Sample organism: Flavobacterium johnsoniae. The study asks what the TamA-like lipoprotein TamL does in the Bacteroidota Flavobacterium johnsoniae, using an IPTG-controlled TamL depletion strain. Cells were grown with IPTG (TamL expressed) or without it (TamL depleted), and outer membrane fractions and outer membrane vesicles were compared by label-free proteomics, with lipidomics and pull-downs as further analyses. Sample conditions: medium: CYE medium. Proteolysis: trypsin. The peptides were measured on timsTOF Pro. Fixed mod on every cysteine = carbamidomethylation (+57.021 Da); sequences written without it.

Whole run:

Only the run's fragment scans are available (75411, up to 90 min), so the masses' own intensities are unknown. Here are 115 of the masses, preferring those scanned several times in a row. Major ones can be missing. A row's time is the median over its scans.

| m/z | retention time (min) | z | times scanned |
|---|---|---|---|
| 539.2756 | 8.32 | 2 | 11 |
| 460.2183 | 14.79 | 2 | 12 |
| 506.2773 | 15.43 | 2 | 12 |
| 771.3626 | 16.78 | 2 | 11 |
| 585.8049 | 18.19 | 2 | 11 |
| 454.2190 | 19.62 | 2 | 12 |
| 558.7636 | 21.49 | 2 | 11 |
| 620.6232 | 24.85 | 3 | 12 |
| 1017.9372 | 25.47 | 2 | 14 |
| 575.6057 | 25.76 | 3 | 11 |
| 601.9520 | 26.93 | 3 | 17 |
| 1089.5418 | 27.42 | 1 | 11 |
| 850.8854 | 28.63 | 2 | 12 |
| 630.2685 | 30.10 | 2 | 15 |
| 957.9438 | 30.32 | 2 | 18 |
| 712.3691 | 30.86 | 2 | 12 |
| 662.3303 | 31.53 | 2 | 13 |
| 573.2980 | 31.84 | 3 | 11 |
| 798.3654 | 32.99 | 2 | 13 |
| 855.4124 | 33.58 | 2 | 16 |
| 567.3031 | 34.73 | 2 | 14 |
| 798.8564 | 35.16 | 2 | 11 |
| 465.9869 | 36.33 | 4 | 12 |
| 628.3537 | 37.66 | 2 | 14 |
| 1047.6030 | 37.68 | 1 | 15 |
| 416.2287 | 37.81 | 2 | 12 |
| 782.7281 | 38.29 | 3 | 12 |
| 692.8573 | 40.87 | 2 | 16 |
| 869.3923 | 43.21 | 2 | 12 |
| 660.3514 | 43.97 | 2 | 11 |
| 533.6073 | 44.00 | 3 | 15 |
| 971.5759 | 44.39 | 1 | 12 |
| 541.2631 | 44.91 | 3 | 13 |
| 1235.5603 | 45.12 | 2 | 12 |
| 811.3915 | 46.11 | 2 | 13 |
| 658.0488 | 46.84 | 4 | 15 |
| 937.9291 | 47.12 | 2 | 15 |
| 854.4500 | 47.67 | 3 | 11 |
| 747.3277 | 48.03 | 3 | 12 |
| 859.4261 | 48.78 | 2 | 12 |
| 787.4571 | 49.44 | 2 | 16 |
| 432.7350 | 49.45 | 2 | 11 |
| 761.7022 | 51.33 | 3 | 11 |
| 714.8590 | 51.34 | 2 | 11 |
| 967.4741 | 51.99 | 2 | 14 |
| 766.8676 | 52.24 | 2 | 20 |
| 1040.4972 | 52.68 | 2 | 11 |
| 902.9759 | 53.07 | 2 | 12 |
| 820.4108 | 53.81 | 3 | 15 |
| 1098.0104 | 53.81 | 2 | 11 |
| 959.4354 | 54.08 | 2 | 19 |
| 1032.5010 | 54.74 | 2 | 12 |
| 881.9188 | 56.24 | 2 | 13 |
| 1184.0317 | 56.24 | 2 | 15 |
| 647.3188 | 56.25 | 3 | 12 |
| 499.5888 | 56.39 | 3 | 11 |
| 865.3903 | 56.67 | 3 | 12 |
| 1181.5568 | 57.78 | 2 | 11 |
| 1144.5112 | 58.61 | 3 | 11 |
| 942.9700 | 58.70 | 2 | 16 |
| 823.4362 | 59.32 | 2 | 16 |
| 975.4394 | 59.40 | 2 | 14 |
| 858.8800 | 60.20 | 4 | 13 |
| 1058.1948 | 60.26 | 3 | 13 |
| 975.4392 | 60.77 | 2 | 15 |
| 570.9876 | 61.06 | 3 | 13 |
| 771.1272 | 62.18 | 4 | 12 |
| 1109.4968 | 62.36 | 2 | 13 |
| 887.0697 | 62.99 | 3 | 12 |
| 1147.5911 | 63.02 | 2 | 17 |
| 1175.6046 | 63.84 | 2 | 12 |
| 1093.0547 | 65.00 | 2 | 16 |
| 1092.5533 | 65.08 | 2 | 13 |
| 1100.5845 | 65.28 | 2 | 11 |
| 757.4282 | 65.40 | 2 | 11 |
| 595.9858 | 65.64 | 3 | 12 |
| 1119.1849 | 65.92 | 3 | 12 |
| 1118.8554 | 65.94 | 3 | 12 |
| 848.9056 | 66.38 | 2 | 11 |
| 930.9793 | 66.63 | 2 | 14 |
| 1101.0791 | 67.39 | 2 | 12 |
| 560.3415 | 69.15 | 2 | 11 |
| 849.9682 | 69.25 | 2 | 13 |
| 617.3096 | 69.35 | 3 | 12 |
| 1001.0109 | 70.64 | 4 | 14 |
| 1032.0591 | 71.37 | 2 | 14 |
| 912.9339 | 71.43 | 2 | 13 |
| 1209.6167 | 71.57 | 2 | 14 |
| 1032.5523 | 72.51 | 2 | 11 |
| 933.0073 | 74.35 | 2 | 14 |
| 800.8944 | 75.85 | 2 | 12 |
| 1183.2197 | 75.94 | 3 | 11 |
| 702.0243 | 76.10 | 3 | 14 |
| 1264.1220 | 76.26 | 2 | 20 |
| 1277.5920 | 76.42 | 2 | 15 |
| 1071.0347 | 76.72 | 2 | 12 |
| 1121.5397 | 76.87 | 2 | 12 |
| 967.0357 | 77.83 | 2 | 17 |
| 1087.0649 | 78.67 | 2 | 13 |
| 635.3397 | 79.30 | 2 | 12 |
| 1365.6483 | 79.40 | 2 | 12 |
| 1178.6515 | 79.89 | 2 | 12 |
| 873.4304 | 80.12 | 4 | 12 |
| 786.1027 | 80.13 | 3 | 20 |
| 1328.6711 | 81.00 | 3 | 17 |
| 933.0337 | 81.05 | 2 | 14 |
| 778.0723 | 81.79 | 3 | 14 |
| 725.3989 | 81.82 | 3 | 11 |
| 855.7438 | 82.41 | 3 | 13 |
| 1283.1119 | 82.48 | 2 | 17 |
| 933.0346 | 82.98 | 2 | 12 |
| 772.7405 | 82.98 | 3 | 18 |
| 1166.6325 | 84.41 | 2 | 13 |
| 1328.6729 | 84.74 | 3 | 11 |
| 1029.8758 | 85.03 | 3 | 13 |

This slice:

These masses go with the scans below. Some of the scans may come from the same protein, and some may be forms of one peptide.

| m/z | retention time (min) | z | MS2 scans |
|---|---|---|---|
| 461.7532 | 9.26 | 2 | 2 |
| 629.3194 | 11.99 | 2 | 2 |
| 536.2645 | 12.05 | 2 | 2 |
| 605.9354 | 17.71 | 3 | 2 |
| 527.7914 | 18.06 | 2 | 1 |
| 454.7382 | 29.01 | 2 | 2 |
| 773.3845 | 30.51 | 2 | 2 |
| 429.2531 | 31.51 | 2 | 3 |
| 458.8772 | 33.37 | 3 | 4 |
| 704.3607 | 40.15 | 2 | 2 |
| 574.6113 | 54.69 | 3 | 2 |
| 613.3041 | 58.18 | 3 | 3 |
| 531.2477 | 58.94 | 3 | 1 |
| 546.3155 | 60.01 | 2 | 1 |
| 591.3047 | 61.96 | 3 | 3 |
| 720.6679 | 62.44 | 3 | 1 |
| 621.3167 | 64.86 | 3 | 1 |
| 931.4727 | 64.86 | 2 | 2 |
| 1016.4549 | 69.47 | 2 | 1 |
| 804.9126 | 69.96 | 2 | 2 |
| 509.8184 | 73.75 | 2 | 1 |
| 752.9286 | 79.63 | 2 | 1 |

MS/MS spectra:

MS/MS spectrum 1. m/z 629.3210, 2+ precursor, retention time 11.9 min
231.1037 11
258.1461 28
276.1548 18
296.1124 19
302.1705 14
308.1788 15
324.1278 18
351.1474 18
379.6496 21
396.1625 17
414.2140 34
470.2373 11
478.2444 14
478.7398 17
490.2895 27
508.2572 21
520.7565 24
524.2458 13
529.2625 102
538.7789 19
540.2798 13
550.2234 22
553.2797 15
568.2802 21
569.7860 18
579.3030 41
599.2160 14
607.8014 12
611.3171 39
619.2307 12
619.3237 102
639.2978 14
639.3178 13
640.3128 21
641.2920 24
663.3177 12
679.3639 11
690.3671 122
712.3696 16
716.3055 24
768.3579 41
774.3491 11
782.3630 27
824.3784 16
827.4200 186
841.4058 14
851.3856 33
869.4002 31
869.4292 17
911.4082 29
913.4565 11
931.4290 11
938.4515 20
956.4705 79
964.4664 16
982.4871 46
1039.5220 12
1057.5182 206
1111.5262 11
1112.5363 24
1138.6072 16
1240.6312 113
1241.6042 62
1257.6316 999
Top hit: TVTEHAETLEK
Confidence: very high, 99%
Alternatives: n/a
What each peak is:
| m/z | ion |
|---|---|
| 276.1548 | y2 |
| 490.2895 | y4 |
| 619.3237 | y5 |
| 690.3671 | y6 |
| 827.4200 | y7 |
| 414.2140 | y7++ |
| 956.4705 | y8 |
| 478.7398 | y8++ |
| 1057.5182 | y9 |
| 529.2625 | y9++ |
| 302.1705 | b3 |
| 568.2802 | b5 |
| 639.3178 | b6 |
| 768.3579 | b7 |
| 869.4002 | b8 |
| 982.4871 | b9 |
| 1111.5262 | b10 |
| 258.1461 | y2-H2O |
| 938.4515 | y8-H2O |
| 1039.5220 | y9-H2O |
| 520.7565 | y9-NH3++ |
| 569.7860 | y10-H2O++ |
| 851.3856 | b8-H2O |
| 964.4664 | b9-H2O |
| 540.2798 | a5 |
| 611.3171 | a6 |
| 841.4058 | a8 |
| 1257.6316 | precursor |

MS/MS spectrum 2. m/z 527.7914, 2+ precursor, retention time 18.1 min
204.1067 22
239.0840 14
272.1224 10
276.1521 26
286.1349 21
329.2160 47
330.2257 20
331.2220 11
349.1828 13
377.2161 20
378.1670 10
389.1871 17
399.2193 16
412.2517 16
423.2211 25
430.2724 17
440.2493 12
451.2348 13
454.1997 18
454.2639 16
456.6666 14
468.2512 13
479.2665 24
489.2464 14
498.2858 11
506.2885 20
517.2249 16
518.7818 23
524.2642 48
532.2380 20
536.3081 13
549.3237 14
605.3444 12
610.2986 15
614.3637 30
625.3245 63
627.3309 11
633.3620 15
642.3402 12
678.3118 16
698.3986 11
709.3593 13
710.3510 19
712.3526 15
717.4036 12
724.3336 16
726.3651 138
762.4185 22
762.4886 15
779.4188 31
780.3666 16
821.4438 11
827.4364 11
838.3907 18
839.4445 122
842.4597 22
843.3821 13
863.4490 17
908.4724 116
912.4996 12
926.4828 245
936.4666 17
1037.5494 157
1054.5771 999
Top hit: KSLTTTFEK
Confidence: very high, 99%
Alternatives: n/a
What each peak is:
| m/z | ion |
|---|---|
| 276.1521 | y2 |
| 423.2211 | y3 |
| 524.2642 | y4 |
| 625.3245 | y5 |
| 726.3651 | y6 |
| 839.4445 | y7 |
| 926.4828 | y8 |
| 329.2160 | b3 |
| 430.2724 | b4 |
| 779.4188 | b7 |
| 908.4724 | b8 |
| 821.4438 | y7-H2O |
| 412.2517 | b4-H2O |
| 762.4185 | b7-NH3 |
| 518.7818 | precursor-H2O++ |
| 1054.5771 | precursor |

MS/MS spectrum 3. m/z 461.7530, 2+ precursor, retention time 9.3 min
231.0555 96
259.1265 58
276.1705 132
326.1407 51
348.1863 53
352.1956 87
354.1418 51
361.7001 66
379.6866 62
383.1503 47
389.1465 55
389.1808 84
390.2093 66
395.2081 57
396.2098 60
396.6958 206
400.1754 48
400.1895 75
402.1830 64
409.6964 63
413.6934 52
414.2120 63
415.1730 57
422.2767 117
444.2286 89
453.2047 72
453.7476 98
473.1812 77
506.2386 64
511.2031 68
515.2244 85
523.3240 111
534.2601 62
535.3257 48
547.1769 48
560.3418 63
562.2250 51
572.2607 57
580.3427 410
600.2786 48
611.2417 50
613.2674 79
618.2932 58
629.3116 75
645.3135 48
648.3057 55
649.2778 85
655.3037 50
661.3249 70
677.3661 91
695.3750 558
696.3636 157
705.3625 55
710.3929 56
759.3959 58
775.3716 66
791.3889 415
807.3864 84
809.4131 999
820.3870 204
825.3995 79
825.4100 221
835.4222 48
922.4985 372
Top hit: LNDGTFKK
Confidence: very high, 99%
Alternatives: n/a
What each peak is:
| m/z | ion |
|---|---|
| 422.2767 | y3 |
| 523.3240 | y4 |
| 580.3427 | y5 |
| 695.3750 | y6 |
| 348.1863 | y6++ |
| 809.4131 | y7 |
| 400.1895 | b4 |
| 648.3057 | b6 |
| 677.3661 | y6-H2O |
| 791.3889 | y7-H2O |
| 396.2098 | y7-H2O++ |
| 396.6958 | y7-NH3++ |
| 326.1407 | b3-NH3 |
| 383.1503 | b4-NH3 |
| 922.4985 | precursor |
| 276.1705 | int FK |

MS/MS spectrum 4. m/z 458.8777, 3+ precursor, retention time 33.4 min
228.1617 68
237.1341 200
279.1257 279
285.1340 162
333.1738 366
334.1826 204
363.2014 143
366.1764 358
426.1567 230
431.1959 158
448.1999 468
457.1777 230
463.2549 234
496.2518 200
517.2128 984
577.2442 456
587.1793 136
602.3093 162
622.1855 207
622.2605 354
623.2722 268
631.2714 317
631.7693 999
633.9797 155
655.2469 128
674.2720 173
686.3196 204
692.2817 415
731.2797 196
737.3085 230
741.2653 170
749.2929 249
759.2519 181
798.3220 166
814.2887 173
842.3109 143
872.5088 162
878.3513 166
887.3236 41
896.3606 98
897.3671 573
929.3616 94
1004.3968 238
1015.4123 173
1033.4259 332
Top hit: IEVHFGDEN[Deamidated]GEK
Confidence: very high, 99%
Alternatives: n/a
What each peak is:
| m/z | ion |
|---|---|
| 333.1738 | y3 |
| 448.1999 | y4 |
| 577.2442 | y5 |
| 692.2817 | y6 |
| 749.2929 | y7 |
| 896.3606 | y8 |
| 1033.4259 | y9 |
| 517.2128 | y9++ |
| 631.2714 | y11++ |
| 674.2720 | y6-H2O |
| 731.2797 | y7-H2O |
| 878.3513 | y8-H2O |
| 1015.4123 | y9-H2O |
| 622.2605 | y11-H2O++ |
| 237.1341 | int VH |
| 285.1340 | int HF |
| 366.1764 | int EVH |

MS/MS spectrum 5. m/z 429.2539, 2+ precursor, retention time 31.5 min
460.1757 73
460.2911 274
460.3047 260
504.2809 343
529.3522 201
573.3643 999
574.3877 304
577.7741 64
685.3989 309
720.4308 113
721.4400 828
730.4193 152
Top hit: HFLLTAR
Confidence: very high, 98%
Alternatives: n/a
What each peak is:
| m/z | ion |
|---|---|
| 460.2911 | y4 |
| 573.3643 | y5 |
| 720.4308 | y6 |

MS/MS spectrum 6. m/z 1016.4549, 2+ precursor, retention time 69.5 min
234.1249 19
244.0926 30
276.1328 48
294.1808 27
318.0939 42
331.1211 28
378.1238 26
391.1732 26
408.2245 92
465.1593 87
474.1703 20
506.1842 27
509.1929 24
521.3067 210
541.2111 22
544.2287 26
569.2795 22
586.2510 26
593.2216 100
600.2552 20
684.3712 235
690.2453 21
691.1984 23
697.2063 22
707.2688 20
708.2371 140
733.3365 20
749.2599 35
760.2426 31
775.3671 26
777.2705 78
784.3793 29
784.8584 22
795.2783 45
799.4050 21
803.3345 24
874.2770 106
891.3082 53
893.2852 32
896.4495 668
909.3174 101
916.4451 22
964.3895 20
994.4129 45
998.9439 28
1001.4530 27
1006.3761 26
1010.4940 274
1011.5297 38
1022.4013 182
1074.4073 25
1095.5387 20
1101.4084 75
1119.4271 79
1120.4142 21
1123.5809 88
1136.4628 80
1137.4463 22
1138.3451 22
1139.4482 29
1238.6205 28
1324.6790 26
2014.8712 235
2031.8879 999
Top hit: SDDFQDSNLNPDYLNFK
Confidence: very high, 99%
Alternatives: n/a
What each peak is:
| m/z | ion |
|---|---|
| 294.1808 | y2 |
| 408.2245 | y3 |
| 521.3067 | y4 |
| 684.3712 | y5 |
| 799.4050 | y6 |
| 896.4495 | y7 |
| 1010.4940 | y8 |
| 1123.5809 | y9 |
| 784.3793 | y13++ |
| 318.0939 | b3 |
| 465.1593 | b4 |
| 593.2216 | b5 |
| 708.2371 | b6 |
| 795.2783 | b7 |
| 909.3174 | b8 |
| 1022.4013 | b9 |
| 1136.4628 | b10 |
| 775.3671 | y13-H2O++ |
| 690.2453 | b6-H2O |
| 777.2705 | b7-H2O |
| 891.3082 | b8-H2O |
| 1119.4271 | b10-NH3 |
| 994.4129 | a9 |
| 2031.8879 | precursor |
| 244.0926 | int QD |
| 276.1328 | int FQ |
| 506.1842 | int DDFQ |

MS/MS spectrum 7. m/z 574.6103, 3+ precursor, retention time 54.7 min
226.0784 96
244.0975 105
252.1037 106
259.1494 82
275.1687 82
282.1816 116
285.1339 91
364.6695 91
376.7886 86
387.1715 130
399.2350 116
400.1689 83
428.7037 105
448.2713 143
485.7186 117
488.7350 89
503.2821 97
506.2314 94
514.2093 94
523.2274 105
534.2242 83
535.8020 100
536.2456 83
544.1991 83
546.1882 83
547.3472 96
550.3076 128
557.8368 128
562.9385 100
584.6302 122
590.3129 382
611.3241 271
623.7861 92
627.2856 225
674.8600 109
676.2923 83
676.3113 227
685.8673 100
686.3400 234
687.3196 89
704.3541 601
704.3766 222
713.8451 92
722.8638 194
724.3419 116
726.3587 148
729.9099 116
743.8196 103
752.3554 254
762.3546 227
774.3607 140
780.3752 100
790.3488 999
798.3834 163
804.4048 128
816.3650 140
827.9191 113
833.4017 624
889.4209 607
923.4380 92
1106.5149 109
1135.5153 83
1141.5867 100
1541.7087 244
Top hit: YDFHINVENSDLQK
Confidence: very high, 99%
Alternatives: n/a
What each peak is:
| m/z | ion |
|---|---|
| 275.1687 | y2 |
| 503.2821 | y4 |
| 590.3129 | y5 |
| 704.3541 | y6 |
| 833.4017 | y7 |
| 676.3113 | b5 |
| 790.3488 | b6 |
| 889.4209 | b7 |
| 724.3419 | b12++ |
| 686.3400 | y6-H2O |
| 687.3196 | y6-NH3 |
| 816.3650 | y7-NH3 |
| 1141.5867 | y10-H2O |
| 713.8451 | y12-NH3++ |
| 1541.7087 | y13-NH3 |
| 387.1715 | b6-NH3++ |
| 762.3546 | a6 |
| 285.1339 | int FH |

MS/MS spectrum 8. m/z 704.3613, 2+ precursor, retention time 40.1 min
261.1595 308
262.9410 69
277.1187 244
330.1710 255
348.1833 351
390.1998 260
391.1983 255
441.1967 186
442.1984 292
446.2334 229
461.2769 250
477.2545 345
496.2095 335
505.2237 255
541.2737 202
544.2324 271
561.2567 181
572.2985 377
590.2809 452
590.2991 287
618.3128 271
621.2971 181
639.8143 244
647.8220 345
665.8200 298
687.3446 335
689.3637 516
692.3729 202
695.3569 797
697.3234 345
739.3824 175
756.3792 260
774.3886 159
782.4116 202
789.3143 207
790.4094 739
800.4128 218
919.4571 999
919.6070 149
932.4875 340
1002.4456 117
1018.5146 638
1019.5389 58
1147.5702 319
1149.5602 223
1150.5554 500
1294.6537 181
Top hit: IFEVETVNQSNK
Confidence: very high, 99%
Alternatives: n/a
What each peak is:
| m/z | ion |
|---|---|
| 348.1833 | y3 |
| 590.2809 | y5 |
| 689.3637 | y6 |
| 790.4094 | y7 |
| 919.4571 | y8 |
| 1018.5146 | y9 |
| 647.8220 | y11++ |
| 261.1595 | b2 |
| 390.1998 | b3 |
| 618.3128 | b5 |
| 932.4875 | b8 |
| 1147.5702 | b10 |
| 330.1710 | y3-H2O |
| 800.4128 | b7-H2O |
| 695.3569 | precursor-H2O++ |
| 277.1187 | int FE |

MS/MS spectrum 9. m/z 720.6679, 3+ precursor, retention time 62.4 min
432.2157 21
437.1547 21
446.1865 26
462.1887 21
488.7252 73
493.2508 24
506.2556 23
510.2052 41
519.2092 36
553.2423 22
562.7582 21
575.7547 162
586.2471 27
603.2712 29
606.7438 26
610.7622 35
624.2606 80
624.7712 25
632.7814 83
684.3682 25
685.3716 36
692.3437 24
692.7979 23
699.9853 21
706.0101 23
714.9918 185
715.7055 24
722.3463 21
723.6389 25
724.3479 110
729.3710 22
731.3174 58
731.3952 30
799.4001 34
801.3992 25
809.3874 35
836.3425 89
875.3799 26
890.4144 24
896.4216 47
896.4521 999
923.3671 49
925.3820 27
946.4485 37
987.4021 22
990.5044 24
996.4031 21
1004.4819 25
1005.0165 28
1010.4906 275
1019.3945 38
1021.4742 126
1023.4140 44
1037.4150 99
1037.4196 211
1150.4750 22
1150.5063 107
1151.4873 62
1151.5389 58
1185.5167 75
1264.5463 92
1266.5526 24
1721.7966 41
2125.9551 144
Against scan 6, this peptide measures about 128.09 Da heavier. The peaks in common include that scan's y5, y6, y7 and y8. Moved by the same mass: that scan's b3 to 446.1865 (b4 here), b6 to 836.3425 (b7 here), b7 to 923.3671 (b8 here), b8 to 1037.4150 (b9 here), b9 to 1150.5063 (b10 here).
Top hit: KSDDFQDSNLNPDYLNFK
Confidence: high, 90%
Alternatives: n/a
What each peak is:
| m/z | ion |
|---|---|
| 684.3682 | y5 |
| 799.4001 | y6 |
| 896.4521 | y7 |
| 1010.4906 | y8 |
| 446.1865 | b4 |
| 836.3425 | b7 |
| 923.3671 | b8 |
| 462.1887 | b8++ |
| 1037.4150 | b9 |
| 519.2092 | b9++ |
| 1150.5063 | b10 |
| 575.7547 | b10++ |
| 1264.5463 | b11 |
| 632.7814 | b11++ |
| 1019.3945 | b9-H2O |
| 510.2052 | b9-H2O++ |
| 624.2606 | b11-NH3++ |
| 925.3820 | b16-NH3++ |
| 714.9918 | precursor-NH3+++ |

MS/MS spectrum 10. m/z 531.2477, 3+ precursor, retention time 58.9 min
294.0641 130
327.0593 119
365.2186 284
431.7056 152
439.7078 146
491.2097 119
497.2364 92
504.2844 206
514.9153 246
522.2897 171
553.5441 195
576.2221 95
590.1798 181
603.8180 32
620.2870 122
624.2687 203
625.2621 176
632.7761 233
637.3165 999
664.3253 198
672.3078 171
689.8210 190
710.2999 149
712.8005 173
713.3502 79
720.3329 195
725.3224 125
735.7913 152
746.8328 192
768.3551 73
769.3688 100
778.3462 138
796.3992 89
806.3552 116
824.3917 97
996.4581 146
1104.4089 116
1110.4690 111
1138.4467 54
Top hit: VDLHMNNMDFIDK
Confidence: very high, 99%
Alternatives: n/a
What each peak is:
| m/z | ion |
|---|---|
| 522.2897 | y4 |
| 637.3165 | y5 |
| 768.3551 | y6 |
| 996.4581 | y8 |
| 632.7761 | y10++ |
| 746.8328 | y12++ |
| 504.2844 | y4-H2O |
| 620.2870 | y5-NH3 |
| 1110.4690 | y9-NH3 |
| 624.2687 | y10-NH3++ |
| 806.3552 | b7-H2O |
| 491.2097 | int DFID |

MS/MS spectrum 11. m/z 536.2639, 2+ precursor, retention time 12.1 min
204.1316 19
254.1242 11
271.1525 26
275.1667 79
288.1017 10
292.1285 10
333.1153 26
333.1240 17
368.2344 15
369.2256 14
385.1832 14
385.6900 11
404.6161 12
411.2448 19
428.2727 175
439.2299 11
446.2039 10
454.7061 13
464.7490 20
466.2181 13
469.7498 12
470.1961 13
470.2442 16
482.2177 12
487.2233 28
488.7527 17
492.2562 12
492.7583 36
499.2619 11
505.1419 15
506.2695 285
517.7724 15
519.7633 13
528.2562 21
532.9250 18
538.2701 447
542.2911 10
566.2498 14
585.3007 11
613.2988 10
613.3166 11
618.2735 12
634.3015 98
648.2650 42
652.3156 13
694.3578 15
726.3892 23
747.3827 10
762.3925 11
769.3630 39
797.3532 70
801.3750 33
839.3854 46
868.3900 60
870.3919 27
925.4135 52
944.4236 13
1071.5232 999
Top hit: NRTDFYAGK
Confidence: very high, 99%
Alternatives: n/a
What each peak is:
| m/z | ion |
|---|---|
| 204.1316 | y2 |
| 275.1667 | y3 |
| 585.3007 | y5 |
| 801.3750 | y7 |
| 271.1525 | b2 |
| 487.2233 | b4 |
| 797.3532 | b6 |
| 868.3900 | b7 |
| 925.4135 | b8 |
| 254.1242 | b2-NH3 |
| 470.1961 | b4-NH3 |
| 769.3630 | a6 |
| 1071.5232 | precursor |

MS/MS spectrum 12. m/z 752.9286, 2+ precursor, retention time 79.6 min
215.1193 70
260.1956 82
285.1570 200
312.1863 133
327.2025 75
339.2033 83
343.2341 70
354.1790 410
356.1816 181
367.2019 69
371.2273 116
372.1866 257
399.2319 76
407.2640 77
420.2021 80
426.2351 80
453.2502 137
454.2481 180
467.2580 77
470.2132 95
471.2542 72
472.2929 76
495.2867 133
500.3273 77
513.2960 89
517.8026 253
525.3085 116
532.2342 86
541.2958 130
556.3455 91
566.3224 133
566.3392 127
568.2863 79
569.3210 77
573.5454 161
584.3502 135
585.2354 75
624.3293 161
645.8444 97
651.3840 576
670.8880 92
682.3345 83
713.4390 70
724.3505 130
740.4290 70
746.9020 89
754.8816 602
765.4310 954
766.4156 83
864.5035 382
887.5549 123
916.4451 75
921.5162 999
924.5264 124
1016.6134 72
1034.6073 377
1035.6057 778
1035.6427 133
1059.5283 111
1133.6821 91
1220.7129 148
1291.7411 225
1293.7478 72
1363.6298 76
Top hit: NVASVLGVNPFFLK
Confidence: very high, 99%
Alternatives: n/a
What each peak is:
| m/z | ion |
|---|---|
| 260.1956 | y2 |
| 407.2640 | y3 |
| 651.3840 | y5 |
| 765.4310 | y6 |
| 864.5035 | y7 |
| 921.5162 | y8 |
| 1034.6073 | y9 |
| 517.8026 | y9++ |
| 1133.6821 | y10 |
| 1220.7129 | y11 |
| 1291.7411 | y12 |
| 285.1570 | b3 |
| 372.1866 | b4 |
| 471.2542 | b5 |
| 584.3502 | b6 |
| 740.4290 | b8 |
| 354.1790 | b4-H2O |
| 453.2502 | b5-H2O |
| 566.3224 | b6-H2O |
| 624.3293 | b7-NH3 |
| 556.3455 | a6 |
| 371.2273 | int ASVL |

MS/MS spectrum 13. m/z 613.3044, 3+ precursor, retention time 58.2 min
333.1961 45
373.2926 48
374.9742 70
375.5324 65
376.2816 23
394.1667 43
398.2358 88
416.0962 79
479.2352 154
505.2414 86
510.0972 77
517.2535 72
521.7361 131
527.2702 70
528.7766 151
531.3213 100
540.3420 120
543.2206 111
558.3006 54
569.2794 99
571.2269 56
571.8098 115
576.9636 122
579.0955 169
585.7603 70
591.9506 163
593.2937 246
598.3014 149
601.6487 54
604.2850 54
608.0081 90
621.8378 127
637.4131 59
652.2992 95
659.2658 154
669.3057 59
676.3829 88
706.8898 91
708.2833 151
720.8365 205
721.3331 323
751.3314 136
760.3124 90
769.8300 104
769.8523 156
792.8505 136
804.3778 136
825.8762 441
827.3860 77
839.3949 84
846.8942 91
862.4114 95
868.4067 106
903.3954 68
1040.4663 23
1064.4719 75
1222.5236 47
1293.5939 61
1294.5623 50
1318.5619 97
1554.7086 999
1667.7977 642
Top hit: GLLNGTIEHHNFGDWK
Confidence: very high, 99%
Alternatives: n/a
What each peak is:
| m/z | ion |
|---|---|
| 333.1961 | y2 |
| 505.2414 | y4 |
| 652.2992 | y5 |
| 903.3954 | y7 |
| 1040.4663 | y8 |
| 720.8365 | y12++ |
| 1554.7086 | y13 |
| 1667.7977 | y14 |
| 398.2358 | b4 |
| 825.8762 | y14-NH3++ |
| 517.2535 | int IEHH |
| 721.3331 | y12++ 13C |

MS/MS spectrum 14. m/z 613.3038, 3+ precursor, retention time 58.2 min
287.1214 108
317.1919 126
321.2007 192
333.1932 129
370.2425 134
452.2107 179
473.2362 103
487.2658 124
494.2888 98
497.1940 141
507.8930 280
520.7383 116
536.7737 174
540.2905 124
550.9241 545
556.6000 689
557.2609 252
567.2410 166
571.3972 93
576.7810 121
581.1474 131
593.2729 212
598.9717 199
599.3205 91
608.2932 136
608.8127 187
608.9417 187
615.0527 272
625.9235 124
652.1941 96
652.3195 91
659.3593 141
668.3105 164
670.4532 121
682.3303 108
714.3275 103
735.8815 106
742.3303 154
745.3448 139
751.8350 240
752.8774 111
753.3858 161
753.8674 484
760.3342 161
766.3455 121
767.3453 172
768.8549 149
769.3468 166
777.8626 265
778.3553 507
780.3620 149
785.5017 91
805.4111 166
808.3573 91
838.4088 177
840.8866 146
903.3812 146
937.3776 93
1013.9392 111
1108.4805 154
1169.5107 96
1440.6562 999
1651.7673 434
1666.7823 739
Top hit: GLLNGTIEHHNFGDWK
Confidence: very high, 99%
Alternatives: n/a
What each peak is:
| m/z | ion |
|---|---|
| 333.1932 | y2 |
| 652.3195 | y5 |
| 766.3455 | y6 |
| 452.2107 | y7++ |
| 520.7383 | y8++ |
| 1169.5107 | y9 |
| 1440.6562 | y12 |
| 777.8626 | y13++ |
| 556.6000 | y14+++ |
| 536.7737 | b10++ |
| 768.8549 | y13-H2O++ |
| 769.3468 | y13-NH3++ |

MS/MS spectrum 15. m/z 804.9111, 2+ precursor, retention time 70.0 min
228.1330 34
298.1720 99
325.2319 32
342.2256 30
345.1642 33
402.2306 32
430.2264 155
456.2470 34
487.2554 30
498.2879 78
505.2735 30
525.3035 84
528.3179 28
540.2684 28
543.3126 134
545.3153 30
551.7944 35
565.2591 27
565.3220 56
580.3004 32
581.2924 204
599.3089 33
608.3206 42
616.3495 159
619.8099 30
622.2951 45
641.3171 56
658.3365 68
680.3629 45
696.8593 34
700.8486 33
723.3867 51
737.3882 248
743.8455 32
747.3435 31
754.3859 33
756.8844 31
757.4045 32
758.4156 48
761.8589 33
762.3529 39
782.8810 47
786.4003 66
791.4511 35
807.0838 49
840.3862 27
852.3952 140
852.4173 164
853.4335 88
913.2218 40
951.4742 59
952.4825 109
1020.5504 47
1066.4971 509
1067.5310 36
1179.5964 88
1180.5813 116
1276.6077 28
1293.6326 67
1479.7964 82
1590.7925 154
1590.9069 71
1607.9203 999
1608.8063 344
Top hit: TTLNLDVDGVGFTEK
Confidence: very high, 99%
Alternatives: n/a
What each peak is:
| m/z | ion |
|---|---|
| 581.2924 | y5 |
| 680.3629 | y6 |
| 737.3882 | y7 |
| 852.4173 | y8 |
| 951.4742 | y9 |
| 1066.4971 | y10 |
| 1179.5964 | y11 |
| 1293.6326 | y12 |
| 754.3859 | y14++ |
| 430.2264 | b4 |
| 543.3126 | b5 |
| 658.3365 | b6 |
| 757.4045 | b7 |
| 1276.6077 | y12-NH3 |
| 298.1720 | b3-H2O |
| 525.3035 | b5-H2O |
| 641.3171 | b6-NH3 |
| 1067.5310 | b11-H2O |
| 1608.8063 | precursor |
| 456.2470 | int LNLD |

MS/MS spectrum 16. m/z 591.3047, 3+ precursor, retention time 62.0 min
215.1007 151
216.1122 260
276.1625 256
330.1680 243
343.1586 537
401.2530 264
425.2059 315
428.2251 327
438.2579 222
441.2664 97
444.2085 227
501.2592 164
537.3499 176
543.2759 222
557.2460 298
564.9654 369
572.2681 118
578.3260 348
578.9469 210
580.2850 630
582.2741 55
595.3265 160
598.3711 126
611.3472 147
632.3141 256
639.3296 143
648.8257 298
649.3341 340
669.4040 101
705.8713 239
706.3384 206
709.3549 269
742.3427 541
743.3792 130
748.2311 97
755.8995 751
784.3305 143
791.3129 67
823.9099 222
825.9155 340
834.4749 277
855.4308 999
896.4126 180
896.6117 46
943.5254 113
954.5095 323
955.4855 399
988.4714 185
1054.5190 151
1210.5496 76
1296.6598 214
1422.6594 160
Top hit: NFTIDNIVLSHENQK
Confidence: high, 90%
Alternatives: n/a
What each peak is:
| m/z | ion |
|---|---|
| 742.3427 | y6 |
| 855.4308 | y7 |
| 428.2251 | y7++ |
| 954.5095 | y8 |
| 1296.6598 | y11 |
| 648.8257 | y11++ |
| 755.8995 | y13++ |
| 330.1680 | int TID |
| 444.2085 | int TIDN |

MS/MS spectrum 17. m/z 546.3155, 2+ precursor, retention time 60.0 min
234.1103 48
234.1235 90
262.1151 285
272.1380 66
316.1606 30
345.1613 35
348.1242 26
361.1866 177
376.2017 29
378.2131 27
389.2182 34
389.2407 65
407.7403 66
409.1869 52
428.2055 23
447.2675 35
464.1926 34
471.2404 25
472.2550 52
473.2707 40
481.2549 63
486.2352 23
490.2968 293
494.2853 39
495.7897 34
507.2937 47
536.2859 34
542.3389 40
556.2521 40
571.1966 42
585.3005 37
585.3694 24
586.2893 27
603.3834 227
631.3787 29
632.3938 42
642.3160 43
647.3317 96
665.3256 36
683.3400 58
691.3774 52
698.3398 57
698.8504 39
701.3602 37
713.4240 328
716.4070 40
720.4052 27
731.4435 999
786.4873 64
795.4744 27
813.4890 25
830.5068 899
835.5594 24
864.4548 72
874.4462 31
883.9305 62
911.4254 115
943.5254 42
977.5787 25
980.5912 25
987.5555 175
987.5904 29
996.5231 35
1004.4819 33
Top hit: NFVQLTTLR
Confidence: very high, 99%
Alternatives: n/a
What each peak is:
| m/z | ion |
|---|---|
| 490.2968 | y4 |
| 603.3834 | y5 |
| 731.4435 | y6 |
| 830.5068 | y7 |
| 977.5787 | y8 |
| 262.1151 | b2 |
| 361.1866 | b3 |
| 473.2707 | y4-NH3 |
| 585.3694 | y5-H2O |
| 713.4240 | y6-H2O |
| 813.4890 | y7-NH3 |
| 471.2404 | b4-H2O |
| 585.3005 | b5-NH3 |
| 234.1235 | a2 |
Probably mixed in: MPSGLAFDVR/2 at m/z 546.78, with b5 486.2352, y4 536.2859, y6 720.4052, y8 864.4548

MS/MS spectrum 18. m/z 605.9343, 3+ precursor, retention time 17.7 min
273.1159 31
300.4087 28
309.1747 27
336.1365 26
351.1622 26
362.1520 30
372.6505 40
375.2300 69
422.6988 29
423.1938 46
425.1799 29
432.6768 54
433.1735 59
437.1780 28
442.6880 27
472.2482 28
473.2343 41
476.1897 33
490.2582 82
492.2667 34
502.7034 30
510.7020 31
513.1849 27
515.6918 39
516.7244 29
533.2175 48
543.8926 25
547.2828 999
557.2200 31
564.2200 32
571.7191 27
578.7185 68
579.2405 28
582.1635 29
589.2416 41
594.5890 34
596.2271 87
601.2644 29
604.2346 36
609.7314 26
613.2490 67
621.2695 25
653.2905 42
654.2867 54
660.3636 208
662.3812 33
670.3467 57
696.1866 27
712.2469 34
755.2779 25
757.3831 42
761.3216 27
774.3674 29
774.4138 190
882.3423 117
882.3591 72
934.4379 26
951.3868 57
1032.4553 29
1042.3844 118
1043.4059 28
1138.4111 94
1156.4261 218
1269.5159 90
Top hit: no reliable match

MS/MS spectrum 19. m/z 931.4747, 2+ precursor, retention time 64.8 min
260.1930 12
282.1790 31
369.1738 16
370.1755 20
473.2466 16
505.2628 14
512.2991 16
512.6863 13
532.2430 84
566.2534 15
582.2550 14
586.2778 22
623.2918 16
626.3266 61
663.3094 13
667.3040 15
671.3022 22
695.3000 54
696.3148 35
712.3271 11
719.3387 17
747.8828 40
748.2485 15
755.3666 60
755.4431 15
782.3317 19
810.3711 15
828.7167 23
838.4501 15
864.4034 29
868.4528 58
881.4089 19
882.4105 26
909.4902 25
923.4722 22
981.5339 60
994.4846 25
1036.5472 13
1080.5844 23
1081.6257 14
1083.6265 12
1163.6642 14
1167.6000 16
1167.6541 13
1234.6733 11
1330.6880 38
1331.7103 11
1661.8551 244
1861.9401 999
Top hit: AEPAYYSVLLEDHNIK
Confidence: very high, 99%
Alternatives: n/a
What each peak is:
| m/z | ion |
|---|---|
| 260.1930 | y2 |
| 626.3266 | y5 |
| 755.3666 | y6 |
| 868.4528 | y7 |
| 981.5339 | y8 |
| 1080.5844 | y9 |
| 1167.6541 | y10 |
| 1330.6880 | y11 |
| 1661.8551 | y14 |
| 369.1738 | b4 |
| 532.2430 | b5 |
| 695.3000 | b6 |
| 782.3317 | b7 |
| 881.4089 | b8 |
| 994.4846 | b9 |
| 667.3040 | a6 |
| 1861.9401 | precursor |
| 582.2550 | int PAYYS |

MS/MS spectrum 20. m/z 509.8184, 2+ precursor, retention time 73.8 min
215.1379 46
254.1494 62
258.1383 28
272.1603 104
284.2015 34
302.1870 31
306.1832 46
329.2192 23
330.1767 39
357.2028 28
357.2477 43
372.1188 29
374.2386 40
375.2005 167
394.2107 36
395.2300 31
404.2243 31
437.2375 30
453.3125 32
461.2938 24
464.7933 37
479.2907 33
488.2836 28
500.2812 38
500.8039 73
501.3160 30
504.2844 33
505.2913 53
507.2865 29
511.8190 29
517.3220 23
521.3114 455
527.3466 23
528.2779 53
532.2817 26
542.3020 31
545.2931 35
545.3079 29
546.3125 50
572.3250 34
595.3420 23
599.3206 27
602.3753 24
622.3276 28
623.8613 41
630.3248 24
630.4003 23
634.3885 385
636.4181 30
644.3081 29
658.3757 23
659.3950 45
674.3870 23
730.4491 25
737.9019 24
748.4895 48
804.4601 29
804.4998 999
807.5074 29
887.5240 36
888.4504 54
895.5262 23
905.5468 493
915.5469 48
Top hit: LTGLIFNLK
Confidence: very high, 99%
Alternatives: n/a
What each peak is:
| m/z | ion |
|---|---|
| 374.2386 | y3 |
| 521.3114 | y4 |
| 634.3885 | y5 |
| 804.4998 | y7 |
| 905.5468 | y8 |
| 215.1379 | b2 |
| 272.1603 | b3 |
| 504.2844 | y4-NH3 |
| 730.4491 | y6-NH3 |
| 887.5240 | y8-H2O |
| 254.1494 | b3-H2O |
| 500.8039 | precursor-H2O++ |
| 375.2005 | int IFN |
| 488.2836 | int LIFN |

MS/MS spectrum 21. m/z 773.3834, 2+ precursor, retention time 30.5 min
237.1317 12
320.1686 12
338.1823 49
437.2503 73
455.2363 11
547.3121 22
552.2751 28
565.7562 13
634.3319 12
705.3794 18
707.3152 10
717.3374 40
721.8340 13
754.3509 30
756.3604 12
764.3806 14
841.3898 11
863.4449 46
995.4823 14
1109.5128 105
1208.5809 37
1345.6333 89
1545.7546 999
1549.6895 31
Top hit: LSHVDMASASEVTAK
Confidence: very high, 99%
Alternatives: n/a
What each peak is:
| m/z | ion |
|---|---|
| 547.3121 | y5 |
| 634.3319 | y6 |
| 705.3794 | y7 |
| 863.4449 | y9 |
| 1109.5128 | y11 |
| 1208.5809 | y12 |
| 1345.6333 | y13 |
| 338.1823 | b3 |
| 437.2503 | b4 |
| 552.2751 | b5 |
| 754.3509 | b7 |
| 841.3898 | b8 |
| 320.1686 | b3-H2O |
| 764.3806 | precursor-H2O++ |
| 1545.7546 | precursor |

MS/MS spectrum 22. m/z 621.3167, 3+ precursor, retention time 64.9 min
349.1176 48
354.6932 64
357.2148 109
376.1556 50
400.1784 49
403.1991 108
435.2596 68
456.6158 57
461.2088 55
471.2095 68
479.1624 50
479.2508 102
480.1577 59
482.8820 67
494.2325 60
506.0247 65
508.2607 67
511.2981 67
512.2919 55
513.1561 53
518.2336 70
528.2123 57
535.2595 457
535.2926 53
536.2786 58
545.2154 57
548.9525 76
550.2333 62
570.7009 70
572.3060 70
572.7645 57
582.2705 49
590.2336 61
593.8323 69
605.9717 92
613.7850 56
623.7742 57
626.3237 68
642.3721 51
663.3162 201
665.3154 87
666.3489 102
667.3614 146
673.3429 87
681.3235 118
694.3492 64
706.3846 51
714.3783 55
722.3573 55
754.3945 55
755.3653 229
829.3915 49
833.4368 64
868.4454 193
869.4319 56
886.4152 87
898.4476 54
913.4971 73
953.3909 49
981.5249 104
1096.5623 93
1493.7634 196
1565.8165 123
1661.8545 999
The same neutral mass as scan 19, in a different charge state and at about the same time. The peaks in common include scan 19's y5, y6, y7, y8 and y14.
Top hit: AEPAYYSVLLEDHNIK
Confidence: high, 90%
Alternatives: n/a
What each peak is:
| m/z | ion |
|---|---|
| 511.2981 | y4 |
| 626.3237 | y5 |
| 755.3653 | y6 |
| 868.4454 | y7 |
| 981.5249 | y8 |
| 1493.7634 | y12 |
| 1661.8545 | y14 |
| 357.2148 | y3-NH3 |
| 681.3235 | int PAYYSV |

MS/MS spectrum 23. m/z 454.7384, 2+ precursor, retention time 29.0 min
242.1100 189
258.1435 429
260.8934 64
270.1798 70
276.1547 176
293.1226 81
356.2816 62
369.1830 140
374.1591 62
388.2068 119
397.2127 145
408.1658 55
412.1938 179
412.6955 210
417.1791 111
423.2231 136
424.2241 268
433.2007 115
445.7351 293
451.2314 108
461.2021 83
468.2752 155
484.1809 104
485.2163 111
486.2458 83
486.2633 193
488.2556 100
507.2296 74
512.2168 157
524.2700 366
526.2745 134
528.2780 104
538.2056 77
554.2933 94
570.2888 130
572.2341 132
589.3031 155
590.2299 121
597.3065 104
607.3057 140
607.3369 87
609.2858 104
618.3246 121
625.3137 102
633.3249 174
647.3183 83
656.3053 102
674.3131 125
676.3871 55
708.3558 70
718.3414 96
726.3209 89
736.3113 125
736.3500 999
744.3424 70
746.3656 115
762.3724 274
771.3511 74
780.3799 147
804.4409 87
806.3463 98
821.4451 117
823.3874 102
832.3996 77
Top hit: SLTT[Dehydrated]TFEK
Confidence: low, 45%
Alternatives: SLT[Dehydrated]TTFEK (very low, 30%); S[Dehydrated]LTTTFEK (very low, 10%)
Localization is not certain.
What each peak is for the first candidate:
| m/z | ion |
|---|---|
| 276.1547 | y2 |
| 423.2231 | y3 |
| 524.2700 | y4 |
| 607.3057 | y5 |
| 708.3558 | y6 |
| 821.4451 | y7 |
| 486.2633 | b5 |
| 633.3249 | b6 |
| 762.3724 | b7 |
| 258.1435 | y2-H2O |
| 589.3031 | y5-H2O |
| 445.7351 | precursor-H2O++ |
| 461.2021 | int T[Dehydrated]TFE |

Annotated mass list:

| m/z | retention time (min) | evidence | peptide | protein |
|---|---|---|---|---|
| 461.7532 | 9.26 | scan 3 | LNDGTFKK | Glycoside hydrolase family 92 (A5FHD9) |
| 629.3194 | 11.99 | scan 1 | TVTEHAETLEK | Ribosomal subunit interface protein (A0A1M5GXE8) |
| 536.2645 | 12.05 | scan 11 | NRTDFYAGK | atpG |
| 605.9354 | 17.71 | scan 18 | unassigned | - |
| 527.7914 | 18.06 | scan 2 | KSLTTTFEK | Ribosomal subunit interface protein (A0A1M5GXE8) |
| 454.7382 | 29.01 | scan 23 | SLTT[Dehydrated]TFEK (site uncertain) | Ribosomal subunit interface protein (A0A1M5GXE8) |
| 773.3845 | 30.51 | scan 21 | LSHVDMASASEVTAK | Na+/H+-dicarboxylate symporter (A0A1M5ID23) |
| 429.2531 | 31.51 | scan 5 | HFLLTAR | Translocation and assembly module TamB C-terminal domain-containing protein (A5FB26) |
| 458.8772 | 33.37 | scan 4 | IEVHFGDEN[Deamidated]GEK | Ribosomal subunit interface protein (A0A1M5GXE8) |
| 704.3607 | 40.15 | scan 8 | IFEVETVNQSNK | Glycoside hydrolase family 92 (A5FHD9) |
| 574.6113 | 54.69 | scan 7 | YDFHINVENSDLQK | Translocation and assembly module TamB C-terminal domain-containing protein (A5FB26) |
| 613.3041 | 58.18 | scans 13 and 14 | GLLNGTIEHHNFGDWK | Translocation and assembly module TamB C-terminal domain-containing protein (A5FB26) |
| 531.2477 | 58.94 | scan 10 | VDLHMNNMDFIDK | Translocation and assembly module TamB C-terminal domain-containing protein (A5FB26) (or a close relative) |
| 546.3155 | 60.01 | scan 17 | NFVQLTTLR | DNA-binding transcriptional regulator, AcrR family (A0A1M5KEN5) |
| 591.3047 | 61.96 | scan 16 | NFTIDNIVLSHENQK | Translocation and assembly module TamB C-terminal domain-containing protein (A5FB26) |
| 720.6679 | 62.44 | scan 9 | KSDDFQDSNLNPDYLNFK | Translocation and assembly module TamB C-terminal domain-containing protein (A5FB26) |
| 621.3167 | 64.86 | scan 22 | AEPAYYSVLLEDHNIK | Glycoside hydrolase family 92 (A5FHD9) |
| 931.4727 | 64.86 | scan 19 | AEPAYYSVLLEDHNIK | Glycoside hydrolase family 92 (A5FHD9) |
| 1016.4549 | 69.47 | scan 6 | SDDFQDSNLNPDYLNFK | Translocation and assembly module TamB C-terminal domain-containing protein (A5FB26) |
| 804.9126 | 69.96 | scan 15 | TTLNLDVDGVGFTEK | Translocation and assembly module TamB C-terminal domain-containing protein (A5FB26) |
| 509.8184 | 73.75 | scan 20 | LTGLIFNLK | Translocation and assembly module TamB C-terminal domain-containing protein (A5FB26) |
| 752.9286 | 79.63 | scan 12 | NVASVLGVNPFFLK | DNA polymerase III subunit delta (A5FFT7) |

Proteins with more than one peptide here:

- Scans 1, 2, 4 and 23: 4 peptides of Ribosomal subunit interface protein (SAMN05444388_101605, A0A1M5GXE8). These scans cover residues 39-50, 71-81 and 92-100 of its 104 residues.
- Scans 3, 8, 19 and 22: 3 peptides of Glycoside hydrolase family 92 (Fjoh_2358, A5FHD9). These scans cover residues 150-165, 551-558 and 722-733 of its 778 residues.
- Scans 5, 6, 7, 9, 10, 13, 14, 15, 16 and 20: 9 peptides of Translocation and assembly module TamB C-terminal domain-containing protein (Fjoh_4592, A5FB26). These scans cover residues 89-97, 127-133, 379-391, 417-431, 493-506, 780-794, 1005-1020 and 1442-1459 of its 1494 residues. 1 of the peptides could also come from a close relative.